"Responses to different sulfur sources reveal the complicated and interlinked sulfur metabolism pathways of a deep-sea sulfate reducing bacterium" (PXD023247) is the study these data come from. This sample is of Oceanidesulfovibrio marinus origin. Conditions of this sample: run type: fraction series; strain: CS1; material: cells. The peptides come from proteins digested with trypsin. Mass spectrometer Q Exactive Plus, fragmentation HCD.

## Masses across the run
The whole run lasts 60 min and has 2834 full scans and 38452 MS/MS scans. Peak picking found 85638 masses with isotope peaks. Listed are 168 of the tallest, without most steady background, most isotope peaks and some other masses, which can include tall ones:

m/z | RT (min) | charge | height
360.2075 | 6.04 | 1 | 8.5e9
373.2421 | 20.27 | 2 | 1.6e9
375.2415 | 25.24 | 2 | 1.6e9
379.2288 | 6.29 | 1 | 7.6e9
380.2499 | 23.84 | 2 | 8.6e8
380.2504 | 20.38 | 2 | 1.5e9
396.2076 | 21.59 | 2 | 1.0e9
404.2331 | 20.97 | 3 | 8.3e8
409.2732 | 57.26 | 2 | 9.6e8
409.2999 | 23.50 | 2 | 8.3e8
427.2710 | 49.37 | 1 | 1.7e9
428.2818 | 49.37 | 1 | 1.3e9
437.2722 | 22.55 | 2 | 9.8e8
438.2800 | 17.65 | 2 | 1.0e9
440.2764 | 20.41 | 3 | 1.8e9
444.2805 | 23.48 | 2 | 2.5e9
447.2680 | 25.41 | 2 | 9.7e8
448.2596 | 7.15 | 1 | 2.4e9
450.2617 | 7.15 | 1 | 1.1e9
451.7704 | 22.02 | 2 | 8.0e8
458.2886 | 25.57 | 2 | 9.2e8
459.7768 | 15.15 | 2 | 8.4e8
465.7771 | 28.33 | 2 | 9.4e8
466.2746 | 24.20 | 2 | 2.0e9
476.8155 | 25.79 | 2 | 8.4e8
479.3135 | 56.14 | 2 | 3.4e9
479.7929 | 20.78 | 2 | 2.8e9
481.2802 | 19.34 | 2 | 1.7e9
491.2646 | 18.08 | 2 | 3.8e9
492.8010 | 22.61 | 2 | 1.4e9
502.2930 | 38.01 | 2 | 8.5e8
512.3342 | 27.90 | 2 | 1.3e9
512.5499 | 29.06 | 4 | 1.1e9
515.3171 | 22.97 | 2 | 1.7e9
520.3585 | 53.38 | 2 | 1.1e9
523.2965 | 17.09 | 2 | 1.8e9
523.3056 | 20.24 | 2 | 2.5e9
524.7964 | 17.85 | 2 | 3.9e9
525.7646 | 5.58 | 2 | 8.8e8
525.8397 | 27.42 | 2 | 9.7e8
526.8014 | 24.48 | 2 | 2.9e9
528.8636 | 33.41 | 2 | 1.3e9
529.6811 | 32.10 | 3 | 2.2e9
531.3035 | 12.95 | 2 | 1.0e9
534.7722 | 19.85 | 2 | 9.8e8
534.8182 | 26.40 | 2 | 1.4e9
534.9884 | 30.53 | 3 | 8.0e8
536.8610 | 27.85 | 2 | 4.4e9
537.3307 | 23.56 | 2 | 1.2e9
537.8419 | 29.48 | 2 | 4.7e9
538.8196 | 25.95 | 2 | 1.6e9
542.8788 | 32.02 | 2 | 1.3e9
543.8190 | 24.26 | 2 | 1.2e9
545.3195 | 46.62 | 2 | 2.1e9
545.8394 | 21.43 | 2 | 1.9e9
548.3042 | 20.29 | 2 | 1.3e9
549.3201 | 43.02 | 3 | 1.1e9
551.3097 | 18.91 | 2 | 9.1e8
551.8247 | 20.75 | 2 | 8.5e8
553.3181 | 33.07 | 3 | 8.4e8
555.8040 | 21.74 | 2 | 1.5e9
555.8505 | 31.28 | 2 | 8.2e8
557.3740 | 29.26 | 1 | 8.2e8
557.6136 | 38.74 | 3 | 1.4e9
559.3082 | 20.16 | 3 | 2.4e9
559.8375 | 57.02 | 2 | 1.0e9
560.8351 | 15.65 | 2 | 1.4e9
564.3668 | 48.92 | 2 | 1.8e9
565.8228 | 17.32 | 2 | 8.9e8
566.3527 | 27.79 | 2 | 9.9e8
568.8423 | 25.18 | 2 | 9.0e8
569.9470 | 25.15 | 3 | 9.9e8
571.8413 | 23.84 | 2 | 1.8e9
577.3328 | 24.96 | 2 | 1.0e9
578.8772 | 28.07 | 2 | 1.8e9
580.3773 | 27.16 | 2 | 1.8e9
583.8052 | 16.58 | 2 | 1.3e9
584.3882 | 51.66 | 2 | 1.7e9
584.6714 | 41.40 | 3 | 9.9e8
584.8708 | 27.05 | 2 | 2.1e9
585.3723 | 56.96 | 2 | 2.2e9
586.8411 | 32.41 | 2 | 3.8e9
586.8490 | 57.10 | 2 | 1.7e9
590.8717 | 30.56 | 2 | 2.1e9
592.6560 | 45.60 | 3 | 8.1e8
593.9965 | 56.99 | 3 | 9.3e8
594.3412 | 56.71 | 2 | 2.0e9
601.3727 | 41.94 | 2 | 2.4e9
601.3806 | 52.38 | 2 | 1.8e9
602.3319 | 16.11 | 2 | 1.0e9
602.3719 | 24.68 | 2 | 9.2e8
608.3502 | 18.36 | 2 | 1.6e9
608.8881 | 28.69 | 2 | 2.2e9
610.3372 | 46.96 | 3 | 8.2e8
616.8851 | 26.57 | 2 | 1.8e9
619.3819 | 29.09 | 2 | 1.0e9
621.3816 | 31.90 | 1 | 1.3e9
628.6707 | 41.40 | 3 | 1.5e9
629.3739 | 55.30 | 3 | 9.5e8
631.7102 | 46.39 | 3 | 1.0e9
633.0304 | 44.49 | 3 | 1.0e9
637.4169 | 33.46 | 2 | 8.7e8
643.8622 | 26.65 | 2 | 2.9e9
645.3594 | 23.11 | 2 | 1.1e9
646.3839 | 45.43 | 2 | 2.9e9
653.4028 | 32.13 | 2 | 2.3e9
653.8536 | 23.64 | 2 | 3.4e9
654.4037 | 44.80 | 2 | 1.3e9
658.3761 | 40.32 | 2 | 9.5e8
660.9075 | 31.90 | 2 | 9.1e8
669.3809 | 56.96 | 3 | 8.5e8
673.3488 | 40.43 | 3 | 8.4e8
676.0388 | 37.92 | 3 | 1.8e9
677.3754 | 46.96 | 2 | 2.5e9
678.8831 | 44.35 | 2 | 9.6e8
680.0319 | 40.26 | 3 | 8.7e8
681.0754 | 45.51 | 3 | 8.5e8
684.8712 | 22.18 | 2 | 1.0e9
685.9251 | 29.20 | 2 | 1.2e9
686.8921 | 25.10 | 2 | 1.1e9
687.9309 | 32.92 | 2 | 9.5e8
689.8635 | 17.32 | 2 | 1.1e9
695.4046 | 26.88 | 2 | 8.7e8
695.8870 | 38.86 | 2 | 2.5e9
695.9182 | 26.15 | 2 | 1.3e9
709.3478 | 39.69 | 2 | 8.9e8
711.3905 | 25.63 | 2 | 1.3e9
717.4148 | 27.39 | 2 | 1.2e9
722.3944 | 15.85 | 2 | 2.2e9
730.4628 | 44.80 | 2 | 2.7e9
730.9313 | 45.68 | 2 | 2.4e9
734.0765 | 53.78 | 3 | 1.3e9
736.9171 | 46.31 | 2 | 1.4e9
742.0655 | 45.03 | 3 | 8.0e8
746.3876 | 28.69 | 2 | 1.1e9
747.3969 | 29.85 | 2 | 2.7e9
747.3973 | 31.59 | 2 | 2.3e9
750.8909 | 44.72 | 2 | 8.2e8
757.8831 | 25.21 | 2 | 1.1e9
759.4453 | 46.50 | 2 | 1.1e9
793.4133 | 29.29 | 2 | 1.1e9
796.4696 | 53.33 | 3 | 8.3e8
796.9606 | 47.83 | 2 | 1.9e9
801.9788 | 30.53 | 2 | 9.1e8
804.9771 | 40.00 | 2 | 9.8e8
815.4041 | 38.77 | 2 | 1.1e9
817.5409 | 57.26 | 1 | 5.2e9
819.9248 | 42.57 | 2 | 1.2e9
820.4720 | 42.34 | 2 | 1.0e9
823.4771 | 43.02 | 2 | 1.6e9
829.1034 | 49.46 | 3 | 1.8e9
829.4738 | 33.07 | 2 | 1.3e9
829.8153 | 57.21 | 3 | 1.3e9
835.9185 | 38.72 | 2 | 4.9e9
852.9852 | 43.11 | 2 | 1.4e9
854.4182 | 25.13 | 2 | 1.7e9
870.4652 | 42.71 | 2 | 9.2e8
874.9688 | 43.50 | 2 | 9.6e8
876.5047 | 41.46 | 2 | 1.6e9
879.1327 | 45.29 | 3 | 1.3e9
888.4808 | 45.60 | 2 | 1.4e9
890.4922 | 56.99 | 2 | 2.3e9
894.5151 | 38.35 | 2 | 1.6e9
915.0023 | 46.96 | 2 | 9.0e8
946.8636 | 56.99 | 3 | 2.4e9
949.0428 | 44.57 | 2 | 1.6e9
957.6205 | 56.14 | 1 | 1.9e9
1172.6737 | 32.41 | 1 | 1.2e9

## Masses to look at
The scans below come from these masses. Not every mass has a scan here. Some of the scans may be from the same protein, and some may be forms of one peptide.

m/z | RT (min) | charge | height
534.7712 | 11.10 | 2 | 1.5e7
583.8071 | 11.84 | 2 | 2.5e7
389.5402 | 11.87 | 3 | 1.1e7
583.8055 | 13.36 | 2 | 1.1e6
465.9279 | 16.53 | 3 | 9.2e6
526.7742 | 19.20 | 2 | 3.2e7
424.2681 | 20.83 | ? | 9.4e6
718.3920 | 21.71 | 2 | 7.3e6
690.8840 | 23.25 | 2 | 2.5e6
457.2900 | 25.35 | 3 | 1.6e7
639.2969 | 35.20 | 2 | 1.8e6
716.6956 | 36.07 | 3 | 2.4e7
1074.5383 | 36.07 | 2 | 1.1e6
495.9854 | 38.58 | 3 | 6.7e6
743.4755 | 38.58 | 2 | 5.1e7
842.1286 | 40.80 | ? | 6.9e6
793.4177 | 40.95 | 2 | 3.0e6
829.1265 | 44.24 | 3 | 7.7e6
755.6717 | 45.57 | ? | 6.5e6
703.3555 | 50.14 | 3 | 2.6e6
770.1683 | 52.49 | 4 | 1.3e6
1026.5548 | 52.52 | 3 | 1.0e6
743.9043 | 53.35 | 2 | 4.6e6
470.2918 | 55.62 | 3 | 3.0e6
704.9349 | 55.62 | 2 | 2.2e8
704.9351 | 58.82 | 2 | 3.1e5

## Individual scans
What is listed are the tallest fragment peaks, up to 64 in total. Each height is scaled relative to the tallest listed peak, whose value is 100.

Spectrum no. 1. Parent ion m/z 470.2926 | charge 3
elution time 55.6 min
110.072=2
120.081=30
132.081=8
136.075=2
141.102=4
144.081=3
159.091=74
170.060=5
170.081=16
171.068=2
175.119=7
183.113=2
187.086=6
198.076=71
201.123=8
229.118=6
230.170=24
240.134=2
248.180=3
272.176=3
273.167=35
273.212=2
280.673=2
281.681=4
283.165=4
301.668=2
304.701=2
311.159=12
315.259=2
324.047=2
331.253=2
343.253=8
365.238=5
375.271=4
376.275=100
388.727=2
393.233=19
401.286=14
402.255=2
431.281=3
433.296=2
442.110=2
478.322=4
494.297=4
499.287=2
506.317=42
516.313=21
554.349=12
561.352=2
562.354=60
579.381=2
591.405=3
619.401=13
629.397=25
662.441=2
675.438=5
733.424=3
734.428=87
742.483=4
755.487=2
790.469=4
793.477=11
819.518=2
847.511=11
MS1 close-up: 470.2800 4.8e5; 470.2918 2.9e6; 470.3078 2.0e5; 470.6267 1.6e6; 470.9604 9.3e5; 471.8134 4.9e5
Top hit: (+229.16)-YLIDLWK(+229.16)
Reliability: 99%
Fragment matches:
m/z 136.075: immonium Y
m/z 159.091: immonium W
m/z 201.123: int ID-28
m/z 229.118: int ID
m/z 230.170: cleaved tag
m/z 273.167: y2-17^2+
m/z 281.681: y2^2+
m/z 365.238: a1
m/z 376.275: y1
m/z 393.233: b1
m/z 478.322: a2
m/z 506.317: b2
m/z 562.354: y2
m/z 591.405: a3
m/z 619.401: b3
m/z 675.438: y3
m/z 734.428: b4
m/z 790.469: y4
m/z 819.518: a5
m/z 847.511: b5

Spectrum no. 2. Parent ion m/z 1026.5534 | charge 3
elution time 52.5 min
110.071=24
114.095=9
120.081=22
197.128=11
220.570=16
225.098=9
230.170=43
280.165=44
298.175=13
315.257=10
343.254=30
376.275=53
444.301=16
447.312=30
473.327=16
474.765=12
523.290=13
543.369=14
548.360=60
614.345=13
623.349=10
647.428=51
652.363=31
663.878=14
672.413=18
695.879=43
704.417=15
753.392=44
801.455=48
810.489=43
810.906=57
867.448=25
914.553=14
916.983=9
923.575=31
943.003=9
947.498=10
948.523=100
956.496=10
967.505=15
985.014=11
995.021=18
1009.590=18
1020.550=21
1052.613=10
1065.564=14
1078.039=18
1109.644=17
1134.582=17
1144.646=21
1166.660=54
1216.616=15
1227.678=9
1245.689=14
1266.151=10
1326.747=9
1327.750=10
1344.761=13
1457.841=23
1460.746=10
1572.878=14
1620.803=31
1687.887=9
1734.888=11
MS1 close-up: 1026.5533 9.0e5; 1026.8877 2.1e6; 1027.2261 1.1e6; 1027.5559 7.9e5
Top hit: (+229.16)-LTVEEFPVTVIN(+0.98)DSHGGELYVTAK(+229.16)
Reliability: 98%
Fragment matches:
m/z 110.071: immonium H
m/z 120.081: immonium F
m/z 197.128: int PV
m/z 225.098: int SH
m/z 230.170: cleaved tag
m/z 280.165: int PVT-18
m/z 298.175: int PVT
m/z 315.257: a1
m/z 343.254: b1
m/z 376.275: y1
m/z 444.301: b2
m/z 447.312: y2
m/z 543.369: b3
m/z 548.360: y3
m/z 647.428: y4
m/z 652.363: y10^2+
m/z 672.413: b4
m/z 695.879: y11^2+
m/z 753.392: y12^2+
m/z 801.455: b5
m/z 810.489: y5
m/z 810.906: y13^2+
m/z 867.448: y14^2+
m/z 916.983: y15^2+
m/z 923.575: y6
m/z 947.498: b15-18^2+
m/z 948.523: b6
m/z 956.496: b15^2+
m/z 967.505: y16^2+
m/z 985.014: b16^2+
m/z 1020.550: precursor-18^3+
m/z 1052.613: y7
m/z 1065.564: y18^2+
m/z 1078.039: b18^2+
m/z 1109.644: y8
m/z 1134.582: b19^2+
m/z 1144.646: b8
m/z 1166.660: y9
m/z 1227.678: b9-18
m/z 1245.689: b9
m/z 1326.747: b10-18
m/z 1327.750: b10-18 13C
m/z 1344.761: b10
m/z 1457.841: b11
m/z 1572.878: b12
m/z 1620.803: y13
m/z 1687.887: b13

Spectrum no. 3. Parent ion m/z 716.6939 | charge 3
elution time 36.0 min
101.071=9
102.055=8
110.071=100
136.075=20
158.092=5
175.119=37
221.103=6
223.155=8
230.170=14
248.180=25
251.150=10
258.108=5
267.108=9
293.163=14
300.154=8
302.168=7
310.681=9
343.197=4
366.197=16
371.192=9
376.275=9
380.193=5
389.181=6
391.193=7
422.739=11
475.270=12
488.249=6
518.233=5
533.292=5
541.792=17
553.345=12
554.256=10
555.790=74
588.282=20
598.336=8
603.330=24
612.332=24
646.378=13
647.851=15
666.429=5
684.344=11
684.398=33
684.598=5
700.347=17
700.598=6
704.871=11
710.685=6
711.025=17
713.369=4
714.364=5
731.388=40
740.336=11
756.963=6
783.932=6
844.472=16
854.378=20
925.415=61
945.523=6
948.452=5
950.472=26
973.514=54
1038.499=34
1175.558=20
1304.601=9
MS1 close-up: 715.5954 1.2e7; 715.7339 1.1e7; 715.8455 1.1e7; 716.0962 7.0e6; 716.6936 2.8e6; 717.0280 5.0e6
Top hit: (+229.16)-SGTQQLEHLANWYSER
Reliability: 99%
Fragment matches:
m/z 101.071: immonium Q
m/z 102.055: immonium E
m/z 110.071: immonium H
m/z 136.075: immonium Y
m/z 158.092: y1-17
m/z 175.119: y1
m/z 223.155: int HL-28
m/z 230.170: cleaved tag
m/z 251.150: int HL
m/z 267.108: int EH
m/z 371.192: int QLE
m/z 380.193: int LEH
m/z 391.193: y3
m/z 475.270: b3
m/z 554.256: y4
m/z 555.790: b8^2+
m/z 588.282: y9^2+
m/z 603.330: b4
m/z 612.332: b9^2+
m/z 647.851: b10^2+
m/z 700.347: y11-18^2+
m/z 704.871: b11^2+
m/z 710.685: precursor-18^3+
m/z 714.364: b5-17
m/z 731.388: b5
m/z 740.336: y5
m/z 844.472: b6
m/z 854.378: y6
m/z 925.415: y7
m/z 945.523: a7
m/z 973.514: b7
m/z 1038.499: y8
m/z 1175.558: y9
m/z 1304.601: y10

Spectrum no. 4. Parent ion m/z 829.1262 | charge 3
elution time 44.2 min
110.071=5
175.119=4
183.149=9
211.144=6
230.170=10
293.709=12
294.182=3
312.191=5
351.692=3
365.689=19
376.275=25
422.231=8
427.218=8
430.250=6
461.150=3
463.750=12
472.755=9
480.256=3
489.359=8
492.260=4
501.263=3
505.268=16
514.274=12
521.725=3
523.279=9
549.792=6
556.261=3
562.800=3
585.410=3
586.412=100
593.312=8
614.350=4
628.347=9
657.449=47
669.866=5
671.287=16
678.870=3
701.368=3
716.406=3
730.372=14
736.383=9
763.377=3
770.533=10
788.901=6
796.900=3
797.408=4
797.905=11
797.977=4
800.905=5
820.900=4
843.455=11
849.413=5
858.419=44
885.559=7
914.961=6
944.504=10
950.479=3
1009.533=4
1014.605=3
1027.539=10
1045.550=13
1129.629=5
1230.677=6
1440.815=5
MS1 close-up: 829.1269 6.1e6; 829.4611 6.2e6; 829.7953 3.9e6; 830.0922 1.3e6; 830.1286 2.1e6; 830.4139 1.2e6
Top hit: (+229.16)-AEYHLTTPLTDEDIAPLK(+229.16)
Reliability: 99%
Fragment matches:
m/z 110.071: immonium H
m/z 183.149: int PL-28
m/z 211.144: int PL
m/z 230.170: cleaved tag
m/z 293.709: y3^2+
m/z 294.182: int TPL-18
m/z 312.191: int TPL
m/z 365.689: b4^2+
m/z 376.275: y1
m/z 422.231: b5^2+
m/z 427.218: int PLTD
m/z 430.250: b2
m/z 461.150: int TDED
m/z 463.750: b6-18^2+
m/z 472.755: b6^2+
m/z 489.359: y2
m/z 514.274: b7-18^2+
m/z 523.279: b7^2+
m/z 556.261: int PLTDE
m/z 562.800: b8-18^2+
m/z 586.412: y3
m/z 593.312: b3
m/z 628.347: b9^2+
m/z 657.449: y4
m/z 669.866: b10-18^2+
m/z 671.287: int PLTDED
m/z 678.870: b10^2+
m/z 730.372: b4
m/z 736.383: b11^2+
m/z 770.533: y5
m/z 800.905: b12^2+
m/z 843.455: b5
m/z 849.413: b13-18^2+
m/z 858.419: b13^2+
m/z 885.559: y6
m/z 914.961: b14^2+
m/z 944.504: b6
m/z 950.479: b15^2+
m/z 1014.605: y7
m/z 1027.539: b7-18
m/z 1045.550: b7
m/z 1129.629: y8
m/z 1230.677: y9
m/z 1440.815: y11

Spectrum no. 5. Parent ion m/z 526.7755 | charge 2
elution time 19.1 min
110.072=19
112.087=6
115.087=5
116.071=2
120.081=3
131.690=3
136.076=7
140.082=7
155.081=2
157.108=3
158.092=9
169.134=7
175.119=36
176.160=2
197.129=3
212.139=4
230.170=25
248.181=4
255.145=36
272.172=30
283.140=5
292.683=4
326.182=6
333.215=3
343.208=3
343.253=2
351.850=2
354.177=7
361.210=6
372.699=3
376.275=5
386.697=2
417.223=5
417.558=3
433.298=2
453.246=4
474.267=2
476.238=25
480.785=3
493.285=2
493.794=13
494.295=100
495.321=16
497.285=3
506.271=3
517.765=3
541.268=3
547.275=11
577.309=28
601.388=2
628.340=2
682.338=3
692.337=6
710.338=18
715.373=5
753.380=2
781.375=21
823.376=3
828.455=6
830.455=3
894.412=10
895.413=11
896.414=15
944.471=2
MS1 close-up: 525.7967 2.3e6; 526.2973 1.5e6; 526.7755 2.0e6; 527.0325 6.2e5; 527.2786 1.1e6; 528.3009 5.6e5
Top hit: (+229.16)-MDAYAPR
Reliability: 99%
Fragment matches:
m/z 112.087: immonium R-17
m/z 136.076: immonium Y
m/z 157.108: y1-18
m/z 158.092: y1-17
m/z 175.119: y1
m/z 230.170: cleaved tag
m/z 255.145: y2-17
m/z 272.172: y2
m/z 326.182: y3-17
m/z 333.215: a1
m/z 343.208: y3
m/z 361.210: b1
m/z 476.238: b2
m/z 506.271: y4
m/z 517.765: precursor-18^2+
m/z 547.275: b3
m/z 577.309: y5
m/z 682.338: a4
m/z 692.337: y6
m/z 710.338: b4
m/z 753.380: a5
m/z 781.375: b5

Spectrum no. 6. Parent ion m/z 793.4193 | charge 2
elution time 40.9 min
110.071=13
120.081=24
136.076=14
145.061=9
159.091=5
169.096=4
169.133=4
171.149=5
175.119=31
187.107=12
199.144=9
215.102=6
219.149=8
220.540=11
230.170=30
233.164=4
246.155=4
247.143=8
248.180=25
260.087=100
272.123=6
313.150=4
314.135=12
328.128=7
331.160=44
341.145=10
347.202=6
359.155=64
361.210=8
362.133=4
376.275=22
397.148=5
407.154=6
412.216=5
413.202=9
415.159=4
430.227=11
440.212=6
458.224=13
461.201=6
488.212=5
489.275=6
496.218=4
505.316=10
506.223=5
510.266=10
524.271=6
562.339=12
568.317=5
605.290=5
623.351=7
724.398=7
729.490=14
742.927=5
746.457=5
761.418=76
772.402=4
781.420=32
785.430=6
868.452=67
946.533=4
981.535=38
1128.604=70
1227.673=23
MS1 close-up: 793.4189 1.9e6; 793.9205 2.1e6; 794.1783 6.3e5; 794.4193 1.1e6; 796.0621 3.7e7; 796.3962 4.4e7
Top hit: SGDVVFLSGTIYTAR
Reliability: 99%
Fragment matches:
m/z 120.081: immonium F
m/z 136.076: immonium Y
m/z 145.061: b2
m/z 171.149: int VV-28
m/z 175.119: y1
m/z 187.107: int DV-28
m/z 199.144: int VV
m/z 215.102: int DV
m/z 219.149: int VF-28
m/z 246.155: y2
m/z 247.143: int VF
m/z 260.087: b3
m/z 272.123: int GDV
m/z 331.160: a4
m/z 341.145: b4-18
m/z 347.202: y3
m/z 359.155: b4
m/z 430.227: a5
m/z 440.212: b5-18
m/z 458.224: b5
m/z 510.266: y4
m/z 605.290: b6
m/z 623.351: y5
m/z 724.398: y6
m/z 781.420: y7
m/z 868.452: y8
m/z 981.535: y9
m/z 1128.604: y10
m/z 1227.673: y11

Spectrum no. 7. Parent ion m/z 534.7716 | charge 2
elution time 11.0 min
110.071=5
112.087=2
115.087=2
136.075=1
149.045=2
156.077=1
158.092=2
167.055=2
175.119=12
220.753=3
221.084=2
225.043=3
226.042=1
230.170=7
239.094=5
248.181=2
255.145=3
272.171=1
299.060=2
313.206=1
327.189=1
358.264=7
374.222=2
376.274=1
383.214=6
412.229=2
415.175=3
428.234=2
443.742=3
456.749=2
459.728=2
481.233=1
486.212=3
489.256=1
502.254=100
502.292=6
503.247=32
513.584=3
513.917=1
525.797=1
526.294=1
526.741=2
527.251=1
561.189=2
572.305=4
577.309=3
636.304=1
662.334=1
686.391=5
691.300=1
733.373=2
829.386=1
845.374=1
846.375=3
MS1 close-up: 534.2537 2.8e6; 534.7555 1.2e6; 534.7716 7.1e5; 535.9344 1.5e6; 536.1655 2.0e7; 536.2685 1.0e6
Compared with scan 5, this peptide measures about 15.99 Da heavier. The peaks in common include that scan's y1, y2 and y5.
Top hit: (+229.16)-M(+15.99)DAYAPR
Reliability: 90%
Fragment matches:
m/z 112.087: immonium R-17
m/z 136.075: immonium Y
m/z 158.092: y1-17
m/z 175.119: y1
m/z 230.170: cleaved tag
m/z 255.145: y2-17
m/z 272.171: y2
m/z 428.234: b2-64
m/z 577.309: y5
m/z 662.334: b4-64
m/z 733.373: b5-64

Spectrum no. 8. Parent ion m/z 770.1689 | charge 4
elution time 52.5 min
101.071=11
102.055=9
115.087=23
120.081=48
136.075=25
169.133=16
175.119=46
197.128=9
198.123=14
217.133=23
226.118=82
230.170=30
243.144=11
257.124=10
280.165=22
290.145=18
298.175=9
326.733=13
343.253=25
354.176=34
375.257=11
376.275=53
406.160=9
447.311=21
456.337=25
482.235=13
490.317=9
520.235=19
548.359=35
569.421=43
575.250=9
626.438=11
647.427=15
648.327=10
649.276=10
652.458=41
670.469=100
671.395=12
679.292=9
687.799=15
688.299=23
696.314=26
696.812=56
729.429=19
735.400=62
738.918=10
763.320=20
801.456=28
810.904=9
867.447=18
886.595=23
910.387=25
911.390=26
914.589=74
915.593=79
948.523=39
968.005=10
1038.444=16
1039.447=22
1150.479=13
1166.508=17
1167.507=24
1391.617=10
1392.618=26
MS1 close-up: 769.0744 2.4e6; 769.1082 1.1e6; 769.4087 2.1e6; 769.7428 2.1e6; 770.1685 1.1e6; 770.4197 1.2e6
Same neutral mass as scan 2, in a different charge state and at about the same time. Recurring here: that scan's b5, b6, y1, y2, y3, y4, y13^2+ and y14^2+.
Top hit: (+229.16)-LTVEEFPVTVIN(+0.98)DSHGGELYVTAK(+229.16)
Reliability: 75%
Fragment matches:
m/z 102.055: immonium E
m/z 120.081: immonium F
m/z 136.075: immonium Y
m/z 230.170: cleaved tag
m/z 343.253: b1
m/z 376.275: y1
m/z 447.311: y2
m/z 548.359: y3
m/z 647.427: y4
m/z 801.456: b5
m/z 810.904: y13^2+
m/z 867.447: y14^2+
m/z 948.523: b6

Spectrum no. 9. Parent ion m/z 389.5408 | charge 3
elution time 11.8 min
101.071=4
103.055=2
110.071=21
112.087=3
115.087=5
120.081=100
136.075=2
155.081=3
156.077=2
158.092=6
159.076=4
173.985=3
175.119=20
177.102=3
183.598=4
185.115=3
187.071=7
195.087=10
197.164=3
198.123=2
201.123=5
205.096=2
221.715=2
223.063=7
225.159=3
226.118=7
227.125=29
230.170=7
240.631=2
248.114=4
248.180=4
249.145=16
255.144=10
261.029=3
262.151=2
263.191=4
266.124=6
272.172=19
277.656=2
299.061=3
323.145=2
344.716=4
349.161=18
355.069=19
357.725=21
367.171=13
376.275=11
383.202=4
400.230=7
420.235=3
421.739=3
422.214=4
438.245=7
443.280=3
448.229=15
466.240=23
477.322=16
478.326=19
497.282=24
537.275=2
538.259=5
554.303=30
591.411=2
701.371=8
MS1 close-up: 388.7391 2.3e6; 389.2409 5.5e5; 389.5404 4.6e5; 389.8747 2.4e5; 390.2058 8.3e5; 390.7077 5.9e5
Top hit: HGATVFGPQPR
Reliability: 99%
Fragment matches:
m/z 101.071: immonium Q
m/z 110.071: immonium H
m/z 112.087: immonium R-17
m/z 120.081: immonium F
m/z 155.081: int GP
m/z 158.092: y1-17
m/z 175.119: y1
m/z 177.102: int FG-28
m/z 195.087: b2
m/z 198.123: int PQ-28
m/z 201.123: int TV
m/z 205.096: int FG
m/z 226.118: int PQ
m/z 240.631: y4-17^2+
m/z 248.114: b3-18
m/z 249.145: y4^2+
m/z 255.144: y2-17
m/z 266.124: b3
m/z 272.172: y2
m/z 277.656: y5^2+
m/z 349.161: b4-18
m/z 367.171: b4
m/z 383.202: y3-17
m/z 400.230: y3
m/z 438.245: a5
m/z 466.240: b5
m/z 497.282: y4
m/z 537.275: y5-17
m/z 554.303: y5
m/z 701.371: y6

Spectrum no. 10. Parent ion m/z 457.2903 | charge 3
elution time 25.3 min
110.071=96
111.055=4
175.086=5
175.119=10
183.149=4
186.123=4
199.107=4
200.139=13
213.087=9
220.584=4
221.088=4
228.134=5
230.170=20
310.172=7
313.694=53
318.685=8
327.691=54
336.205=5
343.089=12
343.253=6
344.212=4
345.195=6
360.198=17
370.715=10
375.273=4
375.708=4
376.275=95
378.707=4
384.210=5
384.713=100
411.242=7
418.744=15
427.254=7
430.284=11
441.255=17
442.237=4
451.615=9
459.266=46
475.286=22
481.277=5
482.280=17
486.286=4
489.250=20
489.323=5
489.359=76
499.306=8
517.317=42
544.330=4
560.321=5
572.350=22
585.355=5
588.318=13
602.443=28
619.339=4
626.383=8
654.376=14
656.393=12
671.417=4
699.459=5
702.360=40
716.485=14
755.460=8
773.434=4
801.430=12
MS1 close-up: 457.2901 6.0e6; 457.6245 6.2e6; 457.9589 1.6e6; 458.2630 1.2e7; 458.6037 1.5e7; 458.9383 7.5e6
Top hit: (+229.16)-LSSHNLIK(+229.16)
Reliability: 99%
Fragment matches:
m/z 110.071: immonium H
m/z 200.139: int NL-28
m/z 228.134: int NL
m/z 230.170: cleaved tag
m/z 318.685: b4-18^2+
m/z 327.691: b4^2+
m/z 343.253: b1
m/z 375.708: b5-18^2+
m/z 376.275: y1
m/z 384.713: b5^2+
m/z 430.284: b2
m/z 441.255: b6^2+
m/z 451.615: precursor-17^3+
m/z 489.323: a3
m/z 489.359: y2
m/z 499.306: b3-18
m/z 517.317: b3
m/z 602.443: y3
m/z 626.383: a4
m/z 654.376: b4
m/z 699.459: y4-17
m/z 716.485: y4

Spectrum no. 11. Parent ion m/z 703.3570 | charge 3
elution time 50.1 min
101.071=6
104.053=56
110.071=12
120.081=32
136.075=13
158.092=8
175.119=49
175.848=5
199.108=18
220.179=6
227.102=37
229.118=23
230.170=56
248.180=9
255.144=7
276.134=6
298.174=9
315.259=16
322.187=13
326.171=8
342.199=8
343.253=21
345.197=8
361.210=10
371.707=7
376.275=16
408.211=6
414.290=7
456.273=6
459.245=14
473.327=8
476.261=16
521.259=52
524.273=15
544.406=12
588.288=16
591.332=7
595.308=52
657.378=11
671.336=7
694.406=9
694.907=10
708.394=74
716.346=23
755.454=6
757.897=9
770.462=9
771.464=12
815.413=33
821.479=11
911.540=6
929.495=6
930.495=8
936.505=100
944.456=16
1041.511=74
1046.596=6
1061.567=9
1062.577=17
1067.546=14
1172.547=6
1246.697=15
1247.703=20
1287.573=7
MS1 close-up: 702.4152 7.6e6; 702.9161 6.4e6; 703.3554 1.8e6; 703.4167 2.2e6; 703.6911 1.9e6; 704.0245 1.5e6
Top hit: (+229.16)-MYALLDMPEVQEHFR
Reliability: 99%
Fragment matches:
m/z 101.071: immonium Q
m/z 104.053: immonium M
m/z 110.071: immonium H
m/z 120.081: immonium F
m/z 136.075: immonium Y
m/z 158.092: y1-17
m/z 175.119: y1
m/z 199.108: int PE-28
m/z 227.102: int PE
m/z 229.118: int LD
m/z 230.170: cleaved tag
m/z 322.187: y2
m/z 326.171: int PEV
m/z 342.199: int LLD
m/z 361.210: b1
m/z 408.211: y6^2+
m/z 459.245: y3
m/z 521.259: y8^2+
m/z 524.273: b2
m/z 588.288: y4
m/z 595.308: b3
m/z 708.394: b4
m/z 716.346: y5
m/z 815.413: y6
m/z 821.479: b5
m/z 936.505: b6
m/z 944.456: y7
m/z 1041.511: y8
m/z 1067.546: b7
m/z 1172.547: y9
m/z 1287.573: y10

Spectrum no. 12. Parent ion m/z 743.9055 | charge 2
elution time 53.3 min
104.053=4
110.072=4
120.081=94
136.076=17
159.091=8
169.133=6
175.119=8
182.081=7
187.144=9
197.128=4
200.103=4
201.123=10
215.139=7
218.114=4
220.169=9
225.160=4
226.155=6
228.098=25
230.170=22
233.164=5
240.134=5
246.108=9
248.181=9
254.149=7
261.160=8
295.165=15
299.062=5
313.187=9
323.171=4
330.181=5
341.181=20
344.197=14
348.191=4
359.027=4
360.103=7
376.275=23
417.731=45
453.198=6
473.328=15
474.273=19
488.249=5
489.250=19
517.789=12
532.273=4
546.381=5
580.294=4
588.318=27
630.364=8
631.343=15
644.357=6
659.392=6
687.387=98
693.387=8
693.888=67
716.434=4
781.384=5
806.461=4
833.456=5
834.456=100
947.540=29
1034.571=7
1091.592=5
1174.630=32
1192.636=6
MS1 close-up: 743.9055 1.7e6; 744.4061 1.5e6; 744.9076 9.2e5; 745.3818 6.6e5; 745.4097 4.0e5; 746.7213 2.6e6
Top hit: (+229.16)-SGDVVFLSGTIY
Reliability: 99%
Fragment matches:
m/z 120.081: immonium F
m/z 136.076: immonium Y
m/z 182.081: y1
m/z 187.144: int TI-28
m/z 197.128: int TI-18
m/z 201.123: int LS
m/z 215.139: int TI
m/z 228.098: int SGT-18
m/z 230.170: cleaved tag
m/z 233.164: int FL-28
m/z 246.108: int SGT
m/z 261.160: int FL
m/z 295.165: y2
m/z 330.181: int FLS-18
m/z 348.191: int FLS
m/z 489.250: b3
m/z 588.318: b4
m/z 659.392: a5
m/z 687.387: b5
m/z 806.461: a6
m/z 834.456: b6
m/z 947.540: b7
m/z 1034.571: b8
m/z 1091.592: b9
m/z 1174.630: b10-18
m/z 1192.636: b10

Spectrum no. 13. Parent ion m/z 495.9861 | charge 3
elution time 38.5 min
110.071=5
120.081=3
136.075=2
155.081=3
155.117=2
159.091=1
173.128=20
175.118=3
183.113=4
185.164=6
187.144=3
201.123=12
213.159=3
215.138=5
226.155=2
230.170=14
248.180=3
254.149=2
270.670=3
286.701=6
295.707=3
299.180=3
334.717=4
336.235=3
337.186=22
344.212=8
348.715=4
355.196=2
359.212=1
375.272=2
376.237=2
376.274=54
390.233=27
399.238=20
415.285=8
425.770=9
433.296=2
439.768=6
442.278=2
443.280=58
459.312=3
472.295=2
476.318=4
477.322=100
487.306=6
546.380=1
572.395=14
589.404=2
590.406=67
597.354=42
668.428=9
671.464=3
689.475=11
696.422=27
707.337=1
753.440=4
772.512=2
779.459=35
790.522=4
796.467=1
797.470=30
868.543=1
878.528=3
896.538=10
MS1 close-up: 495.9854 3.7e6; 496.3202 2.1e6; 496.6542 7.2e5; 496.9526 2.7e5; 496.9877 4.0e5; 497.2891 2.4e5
Top hit: (+229.16)-NVPGVTVLTK(+229.16)
Reliability: 99%
Fragment matches:
m/z 155.081: int PG
m/z 173.128: int VT-28
m/z 183.113: int VT-18
m/z 185.164: int VL-28
m/z 187.144: int LT-28
m/z 201.123: int VT
m/z 213.159: int VL
m/z 215.138: int LT
m/z 230.170: cleaved tag
m/z 254.149: int VPG
m/z 286.701: y3-18^2+
m/z 295.707: y3^2+
m/z 336.235: y4-18^2+
m/z 344.212: b1
m/z 355.196: int PGVT
m/z 376.274: y1
m/z 415.285: a2
m/z 443.280: b2
m/z 459.312: y2-18
m/z 477.322: y2
m/z 572.395: y3-18
m/z 590.406: y3
m/z 597.354: b4
m/z 668.428: a5
m/z 671.464: y4-18
m/z 689.475: y4
m/z 696.422: b5
m/z 772.512: y5-18
m/z 779.459: b6-18
m/z 790.522: y5
m/z 797.470: b6
m/z 868.543: a7
m/z 878.528: b7-18
m/z 896.538: b7

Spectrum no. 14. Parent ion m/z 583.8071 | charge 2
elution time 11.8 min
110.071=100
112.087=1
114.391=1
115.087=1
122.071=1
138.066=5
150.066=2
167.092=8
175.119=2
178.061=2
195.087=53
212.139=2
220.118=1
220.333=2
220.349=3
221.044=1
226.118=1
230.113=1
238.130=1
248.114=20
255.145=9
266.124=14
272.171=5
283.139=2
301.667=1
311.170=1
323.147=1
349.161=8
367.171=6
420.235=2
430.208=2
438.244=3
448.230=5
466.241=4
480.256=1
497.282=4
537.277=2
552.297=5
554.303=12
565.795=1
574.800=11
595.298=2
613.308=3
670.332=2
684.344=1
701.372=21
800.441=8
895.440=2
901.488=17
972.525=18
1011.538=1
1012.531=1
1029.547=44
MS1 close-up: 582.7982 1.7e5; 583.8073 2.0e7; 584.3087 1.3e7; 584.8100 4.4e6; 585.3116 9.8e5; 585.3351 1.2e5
Same neutral mass as scan 9, at another charge and at about the same time. The peaks in common include scan 9's b3, b4, b5, y1, y2, y4, y5 and y6.
Top hit: HGATVFGPQPR
Reliability: 99%
Fragment matches:
m/z 110.071: immonium H
m/z 112.087: immonium R-17
m/z 167.092: a2
m/z 175.119: y1
m/z 195.087: b2
m/z 226.118: int PQ
m/z 230.113: int GAT
m/z 238.130: a3
m/z 248.114: b3-18
m/z 255.145: y2-17
m/z 266.124: b3
m/z 272.171: y2
m/z 283.139: int GPQ
m/z 349.161: b4-18
m/z 367.171: b4
m/z 430.208: int FGPQ
m/z 438.244: a5
m/z 466.241: b5
m/z 480.256: y4-17
m/z 497.282: y4
m/z 537.277: y5-17
m/z 554.303: y5
m/z 574.800: precursor-18^2+
m/z 595.298: b6-18
m/z 613.308: b6
m/z 670.332: b7
m/z 684.344: y6-17
m/z 701.372: y6
m/z 800.441: y7
m/z 895.440: b9
m/z 901.488: y8
m/z 972.525: y9
m/z 1011.538: y10-18
m/z 1029.547: y10

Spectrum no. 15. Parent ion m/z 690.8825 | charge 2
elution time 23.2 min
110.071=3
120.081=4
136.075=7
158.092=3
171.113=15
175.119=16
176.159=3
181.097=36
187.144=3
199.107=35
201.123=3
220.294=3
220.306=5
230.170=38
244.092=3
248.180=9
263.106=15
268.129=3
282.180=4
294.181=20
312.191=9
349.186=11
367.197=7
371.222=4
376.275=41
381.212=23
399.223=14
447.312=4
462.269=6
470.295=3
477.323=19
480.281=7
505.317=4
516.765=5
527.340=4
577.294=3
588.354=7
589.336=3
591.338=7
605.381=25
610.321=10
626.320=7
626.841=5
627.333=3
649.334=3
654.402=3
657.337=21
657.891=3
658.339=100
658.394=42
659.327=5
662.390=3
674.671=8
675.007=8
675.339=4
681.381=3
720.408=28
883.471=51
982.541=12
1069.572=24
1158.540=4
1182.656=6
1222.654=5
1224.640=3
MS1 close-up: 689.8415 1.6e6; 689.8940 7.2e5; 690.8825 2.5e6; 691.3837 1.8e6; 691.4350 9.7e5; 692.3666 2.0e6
Top hit: PTISVYDQTK(+229.16)
Reliability: 99%
Fragment matches:
m/z 136.075: immonium Y
m/z 171.113: a2
m/z 181.097: b2-18
m/z 199.107: b2
m/z 201.123: int IS
m/z 230.170: cleaved tag
m/z 244.092: int DQ
m/z 294.181: b3-18
m/z 312.191: b3
m/z 376.275: y1
m/z 381.212: b4-18
m/z 399.223: b4
m/z 477.323: y2
m/z 480.281: b5-18
m/z 588.354: y3-17
m/z 605.381: y3
m/z 720.408: y4
m/z 883.471: y5
m/z 982.541: y6
m/z 1069.572: y7
m/z 1182.656: y8

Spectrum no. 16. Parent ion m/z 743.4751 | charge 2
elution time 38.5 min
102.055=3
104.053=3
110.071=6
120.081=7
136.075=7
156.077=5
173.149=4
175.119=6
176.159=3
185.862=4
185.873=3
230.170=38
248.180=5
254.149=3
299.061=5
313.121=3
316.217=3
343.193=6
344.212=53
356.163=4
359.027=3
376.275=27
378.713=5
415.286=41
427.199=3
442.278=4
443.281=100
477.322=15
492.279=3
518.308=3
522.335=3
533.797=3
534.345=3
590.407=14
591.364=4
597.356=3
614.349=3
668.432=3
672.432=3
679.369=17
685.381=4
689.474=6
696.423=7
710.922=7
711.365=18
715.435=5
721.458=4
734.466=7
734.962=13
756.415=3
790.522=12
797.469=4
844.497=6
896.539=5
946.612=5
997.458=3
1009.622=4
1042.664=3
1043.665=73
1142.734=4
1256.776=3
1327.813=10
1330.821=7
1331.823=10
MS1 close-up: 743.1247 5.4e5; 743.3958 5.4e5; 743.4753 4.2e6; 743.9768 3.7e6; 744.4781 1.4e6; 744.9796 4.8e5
The same neutral mass as scan 13, in a different charge state and at about the same time. Recurring here: that scan's b5, b6, b7, y1, y2, y3, y4 and y5.
Top hit: (+229.16)-NVPGVTVLTK(+229.16)
Reliability: 99%
Fragment matches:
m/z 230.170: cleaved tag
m/z 254.149: int VPG
m/z 316.217: a1
m/z 344.212: b1
m/z 376.275: y1
m/z 415.286: a2
m/z 443.281: b2
m/z 477.322: y2
m/z 522.335: y8^2+
m/z 590.407: y3
m/z 597.356: b4
m/z 668.432: a5
m/z 689.474: y4
m/z 696.423: b5
m/z 734.466: precursor-18^2+
m/z 734.962: precursor-17^2+
m/z 790.522: y5
m/z 797.469: b6
m/z 896.539: b7
m/z 946.612: y7
m/z 1009.622: b8
m/z 1043.665: y8
m/z 1142.734: y9

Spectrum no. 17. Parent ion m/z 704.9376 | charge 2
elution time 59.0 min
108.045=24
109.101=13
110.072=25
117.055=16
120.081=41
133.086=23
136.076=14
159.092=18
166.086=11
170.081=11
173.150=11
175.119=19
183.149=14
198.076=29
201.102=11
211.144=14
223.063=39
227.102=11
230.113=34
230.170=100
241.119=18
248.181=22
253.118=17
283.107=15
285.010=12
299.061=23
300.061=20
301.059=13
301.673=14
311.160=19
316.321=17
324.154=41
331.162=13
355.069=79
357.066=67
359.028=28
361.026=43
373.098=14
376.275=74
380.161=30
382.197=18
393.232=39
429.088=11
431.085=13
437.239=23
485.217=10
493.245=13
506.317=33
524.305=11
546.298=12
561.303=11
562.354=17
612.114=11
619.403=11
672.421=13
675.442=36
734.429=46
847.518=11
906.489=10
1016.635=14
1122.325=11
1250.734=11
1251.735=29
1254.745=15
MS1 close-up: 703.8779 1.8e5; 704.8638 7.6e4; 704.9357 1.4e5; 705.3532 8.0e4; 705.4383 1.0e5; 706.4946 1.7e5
Same neutral mass as scan 1, in a different charge state, but 3 min later. Shared peaks include scan 1's b1, b2, b3, b4, b5, y1, y2 and y3.
Top hit: (+229.16)-YLIDLWK(+229.16)
Reliability: 99%
Fragment matches:
m/z 136.076: immonium Y
m/z 159.092: immonium W
m/z 230.170: cleaved tag
m/z 376.275: y1
m/z 393.232: b1
m/z 506.317: b2
m/z 562.354: y2
m/z 619.403: b3
m/z 675.442: y3
m/z 734.429: b4
m/z 847.518: b5
m/z 1016.635: y6

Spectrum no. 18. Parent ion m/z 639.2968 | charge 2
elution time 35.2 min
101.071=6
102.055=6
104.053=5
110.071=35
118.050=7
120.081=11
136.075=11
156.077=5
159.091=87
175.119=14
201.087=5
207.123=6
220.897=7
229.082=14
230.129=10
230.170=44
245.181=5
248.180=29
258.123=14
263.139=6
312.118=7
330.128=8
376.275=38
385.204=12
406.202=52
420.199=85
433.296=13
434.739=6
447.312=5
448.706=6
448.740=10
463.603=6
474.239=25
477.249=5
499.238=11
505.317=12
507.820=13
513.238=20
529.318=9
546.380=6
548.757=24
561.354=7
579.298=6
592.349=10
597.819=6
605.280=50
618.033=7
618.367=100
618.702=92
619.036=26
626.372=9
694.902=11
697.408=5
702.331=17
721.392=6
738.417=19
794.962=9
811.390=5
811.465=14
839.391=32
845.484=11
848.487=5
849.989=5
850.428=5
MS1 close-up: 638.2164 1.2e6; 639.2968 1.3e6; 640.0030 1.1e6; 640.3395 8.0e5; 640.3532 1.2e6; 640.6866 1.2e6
Top hit: (+229.16)-EDMPHWAY
Reliability: 95%
Fragment matches:
m/z 102.055: immonium E
m/z 104.053: immonium M
m/z 110.071: immonium H
m/z 136.075: immonium Y
m/z 159.091: immonium W
m/z 230.170: cleaved tag
m/z 420.199: b5^2+
m/z 474.239: b2
m/z 513.238: b6^2+
m/z 548.757: b7^2+
m/z 605.280: b3
m/z 702.331: b4
m/z 811.390: a5
m/z 839.391: b5

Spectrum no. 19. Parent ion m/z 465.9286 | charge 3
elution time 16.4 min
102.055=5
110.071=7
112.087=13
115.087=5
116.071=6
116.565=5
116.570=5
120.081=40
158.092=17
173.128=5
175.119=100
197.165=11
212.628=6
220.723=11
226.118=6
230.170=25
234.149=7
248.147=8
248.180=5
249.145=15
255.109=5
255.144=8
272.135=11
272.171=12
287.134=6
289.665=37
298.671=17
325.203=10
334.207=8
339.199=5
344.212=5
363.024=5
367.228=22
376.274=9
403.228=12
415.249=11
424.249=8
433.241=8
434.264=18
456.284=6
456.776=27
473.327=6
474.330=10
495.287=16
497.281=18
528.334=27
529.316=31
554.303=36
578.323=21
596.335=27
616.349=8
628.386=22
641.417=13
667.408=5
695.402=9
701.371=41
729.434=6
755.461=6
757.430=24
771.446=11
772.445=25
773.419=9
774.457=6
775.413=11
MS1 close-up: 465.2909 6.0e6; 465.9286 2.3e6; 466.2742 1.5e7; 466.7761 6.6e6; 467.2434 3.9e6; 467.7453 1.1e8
Compared with scan 9, the neutral mass is about 229.16 Da heavier. Recurring here: that scan's y1, y2, y4, y4^2+, y5 and y6. Shifted by that mass: scan 9's b2 to 424.249, b3 to 495.287, b4 to 596.335, b5 to 695.402.
Top hit: (+229.16)-HGATVFGPQPR
Reliability: 99%
Fragment matches:
m/z 110.071: immonium H
m/z 112.087: immonium R-17
m/z 120.081: immonium F
m/z 158.092: y1-17
m/z 175.119: y1
m/z 212.628: b2^2+
m/z 226.118: int PQ
m/z 230.170: cleaved tag
m/z 248.147: b3^2+
m/z 249.145: y4^2+
m/z 255.144: y2-17
m/z 272.171: y2
m/z 289.665: b4-18^2+
m/z 298.671: b4^2+
m/z 339.199: b5-18^2+
m/z 367.228: b1
m/z 424.249: b2
m/z 495.287: b3
m/z 497.281: y4
m/z 554.303: y5
m/z 578.323: b4-18
m/z 596.335: b4
m/z 667.408: a5
m/z 695.402: b5
m/z 701.371: y6

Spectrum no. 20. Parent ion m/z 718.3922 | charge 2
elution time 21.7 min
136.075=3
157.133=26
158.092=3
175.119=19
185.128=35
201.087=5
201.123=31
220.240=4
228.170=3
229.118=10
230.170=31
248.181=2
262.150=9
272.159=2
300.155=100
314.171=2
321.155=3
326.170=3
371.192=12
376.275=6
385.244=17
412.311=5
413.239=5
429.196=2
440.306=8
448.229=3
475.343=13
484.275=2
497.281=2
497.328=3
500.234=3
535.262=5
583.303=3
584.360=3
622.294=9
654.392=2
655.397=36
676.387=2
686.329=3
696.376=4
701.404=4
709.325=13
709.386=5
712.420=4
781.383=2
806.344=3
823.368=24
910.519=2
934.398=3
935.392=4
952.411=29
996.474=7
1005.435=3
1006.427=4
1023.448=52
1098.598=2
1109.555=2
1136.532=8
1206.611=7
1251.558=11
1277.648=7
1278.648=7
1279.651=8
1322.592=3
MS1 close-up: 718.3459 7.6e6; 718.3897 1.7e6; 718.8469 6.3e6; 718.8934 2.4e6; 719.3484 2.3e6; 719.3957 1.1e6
Top hit: (+229.16)-PIGSAGPTTSYR
Reliability: 99%
Fragment matches:
m/z 136.075: immonium Y
m/z 158.092: y1-17
m/z 175.119: y1
m/z 230.170: cleaved tag
m/z 321.155: y2-17
m/z 412.311: a2
m/z 440.306: b2
m/z 497.328: b3
m/z 584.360: b4
m/z 655.397: b5
m/z 709.386: precursor-18^2+
m/z 712.420: b6
m/z 781.383: y7
m/z 910.519: b8
m/z 996.474: y10
m/z 1098.598: b10
m/z 1109.555: y11

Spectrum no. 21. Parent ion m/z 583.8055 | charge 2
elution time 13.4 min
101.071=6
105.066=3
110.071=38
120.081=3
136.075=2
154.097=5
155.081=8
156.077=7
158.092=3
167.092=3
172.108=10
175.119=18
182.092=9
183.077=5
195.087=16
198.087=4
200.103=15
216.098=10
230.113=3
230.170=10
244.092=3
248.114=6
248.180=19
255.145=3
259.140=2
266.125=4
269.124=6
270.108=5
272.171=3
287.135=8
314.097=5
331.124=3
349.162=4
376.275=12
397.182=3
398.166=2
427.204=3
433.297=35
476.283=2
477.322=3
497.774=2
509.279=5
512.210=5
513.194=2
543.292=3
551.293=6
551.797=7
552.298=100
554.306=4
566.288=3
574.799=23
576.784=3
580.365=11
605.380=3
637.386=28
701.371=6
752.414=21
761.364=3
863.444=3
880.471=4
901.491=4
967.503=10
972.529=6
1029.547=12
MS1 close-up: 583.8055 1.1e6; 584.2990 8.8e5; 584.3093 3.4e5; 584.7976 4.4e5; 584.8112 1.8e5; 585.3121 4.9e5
Same precursor as scan 14, but 2 min later. Recurring here: that scan's b3, y1, y2, y5, y6, y8, y9 and y10.
Top hit: HGATVFGPQPR
Reliability: 99%
Fragment matches:
m/z 101.071: immonium Q
m/z 110.071: immonium H
m/z 120.081: immonium F
m/z 158.092: y1-17
m/z 167.092: a2
m/z 175.119: y1
m/z 195.087: b2
m/z 230.113: int GAT
m/z 248.114: b3-18
m/z 255.145: y2-17
m/z 266.125: b3
m/z 272.171: y2
m/z 349.162: b4-18
m/z 554.306: y5
m/z 574.799: precursor-18^2+
m/z 701.371: y6
m/z 901.491: y8
m/z 972.529: y9
m/z 1029.547: y10

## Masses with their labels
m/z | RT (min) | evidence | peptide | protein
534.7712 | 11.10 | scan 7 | (+229.16)-M(+15.99)DAYAPR | Fe-S-containing hydro-lyase (A0A6P1ZCN0)
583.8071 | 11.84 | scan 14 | HGATVFGPQPR | rplD
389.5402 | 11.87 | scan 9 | HGATVFGPQPR | rplD
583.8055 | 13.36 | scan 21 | HGATVFGPQPR | rplD
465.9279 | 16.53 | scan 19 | (+229.16)-HGATVFGPQPR | rplD
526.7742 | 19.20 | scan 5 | (+229.16)-MDAYAPR | Fe-S-containing hydro-lyase (A0A6P1ZCN0)
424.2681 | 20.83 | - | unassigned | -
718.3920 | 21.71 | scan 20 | (+229.16)-PIGSAGPTTSYR | Fe-S-containing hydro-lyase (A0A6P1ZCN0)
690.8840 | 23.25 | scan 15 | PTISVYDQTK(+229.16) | rplD
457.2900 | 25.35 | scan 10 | (+229.16)-LSSHNLIK(+229.16) | Deoxyhypusine synthase (A0A6P1ZAN3)
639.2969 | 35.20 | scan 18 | (+229.16)-EDMPHWAY | Deoxyhypusine synthase (A0A6P1ZAN3)
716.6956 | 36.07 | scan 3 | (+229.16)-SGTQQLEHLANWYSER | Deoxyhypusine synthase (A0A6P1ZAN3)
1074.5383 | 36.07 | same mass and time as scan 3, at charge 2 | (+229.16)-SGTQQLEHLANWYSER | Deoxyhypusine synthase (A0A6P1ZAN3)
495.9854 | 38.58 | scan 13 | (+229.16)-NVPGVTVLTK(+229.16) | rplD
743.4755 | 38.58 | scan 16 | (+229.16)-NVPGVTVLTK(+229.16) | rplD
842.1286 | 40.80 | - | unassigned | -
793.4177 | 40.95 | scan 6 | SGDVVFLSGTIYTAR | Fe-S-containing hydro-lyase (A0A6P1ZCN0)
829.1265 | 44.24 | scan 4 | (+229.16)-AEYHLTTPLTDEDIAPLK(+229.16) | Fe-S-containing hydro-lyase (A0A6P1ZCN0)
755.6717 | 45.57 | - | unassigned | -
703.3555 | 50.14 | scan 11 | (+229.16)-MYALLDMPEVQEHFR | Deoxyhypusine synthase (A0A6P1ZAN3)
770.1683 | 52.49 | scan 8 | (+229.16)-LTVEEFPVTVIN(+0.98)DSHGGELYVTAK(+229.16) (uncertain) | Fe-S-containing hydro-lyase (A0A6P1ZCN0), if the peptide is right
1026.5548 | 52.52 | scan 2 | (+229.16)-LTVEEFPVTVIN(+0.98)DSHGGELYVTAK(+229.16) | Fe-S-containing hydro-lyase (A0A6P1ZCN0)
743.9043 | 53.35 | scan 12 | (+229.16)-SGDVVFLSGTIY | Fe-S-containing hydro-lyase (A0A6P1ZCN0)
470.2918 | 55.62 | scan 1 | (+229.16)-YLIDLWK(+229.16) | Deoxyhypusine synthase (A0A6P1ZAN3)
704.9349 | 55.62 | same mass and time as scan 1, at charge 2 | (+229.16)-YLIDLWK(+229.16) | Deoxyhypusine synthase (A0A6P1ZAN3)
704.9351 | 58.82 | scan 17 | (+229.16)-YLIDLWK(+229.16) | Deoxyhypusine synthase (A0A6P1ZAN3)

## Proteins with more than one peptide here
- Scans 1, 3, 10, 11, 17 and 18: 5 peptides of Deoxyhypusine synthase (DQK91_21460, A0A6P1ZAN3). These scans cover residues 127-133, 148-162, 203-226 and 261-268 of its 323 residues.
- Scans 2, 4, 5, 6, 7, 12 and 20: 6 peptides of Fe-S-containing hydro-lyase (DQK91_19505, A0A6P1ZCN0). These scans cover residues 2-34, 73-91 and 155-178 of its 179 residues. Scan 8 may belong here too.
- Scans 9, 13, 14, 15, 16, 19 and 21: 3 peptides of Large ribosomal subunit protein uL4 (rplD, A0A6P1ZE37). These scans cover residues 2-11, 85-95 and 168-177 of its 206 residues.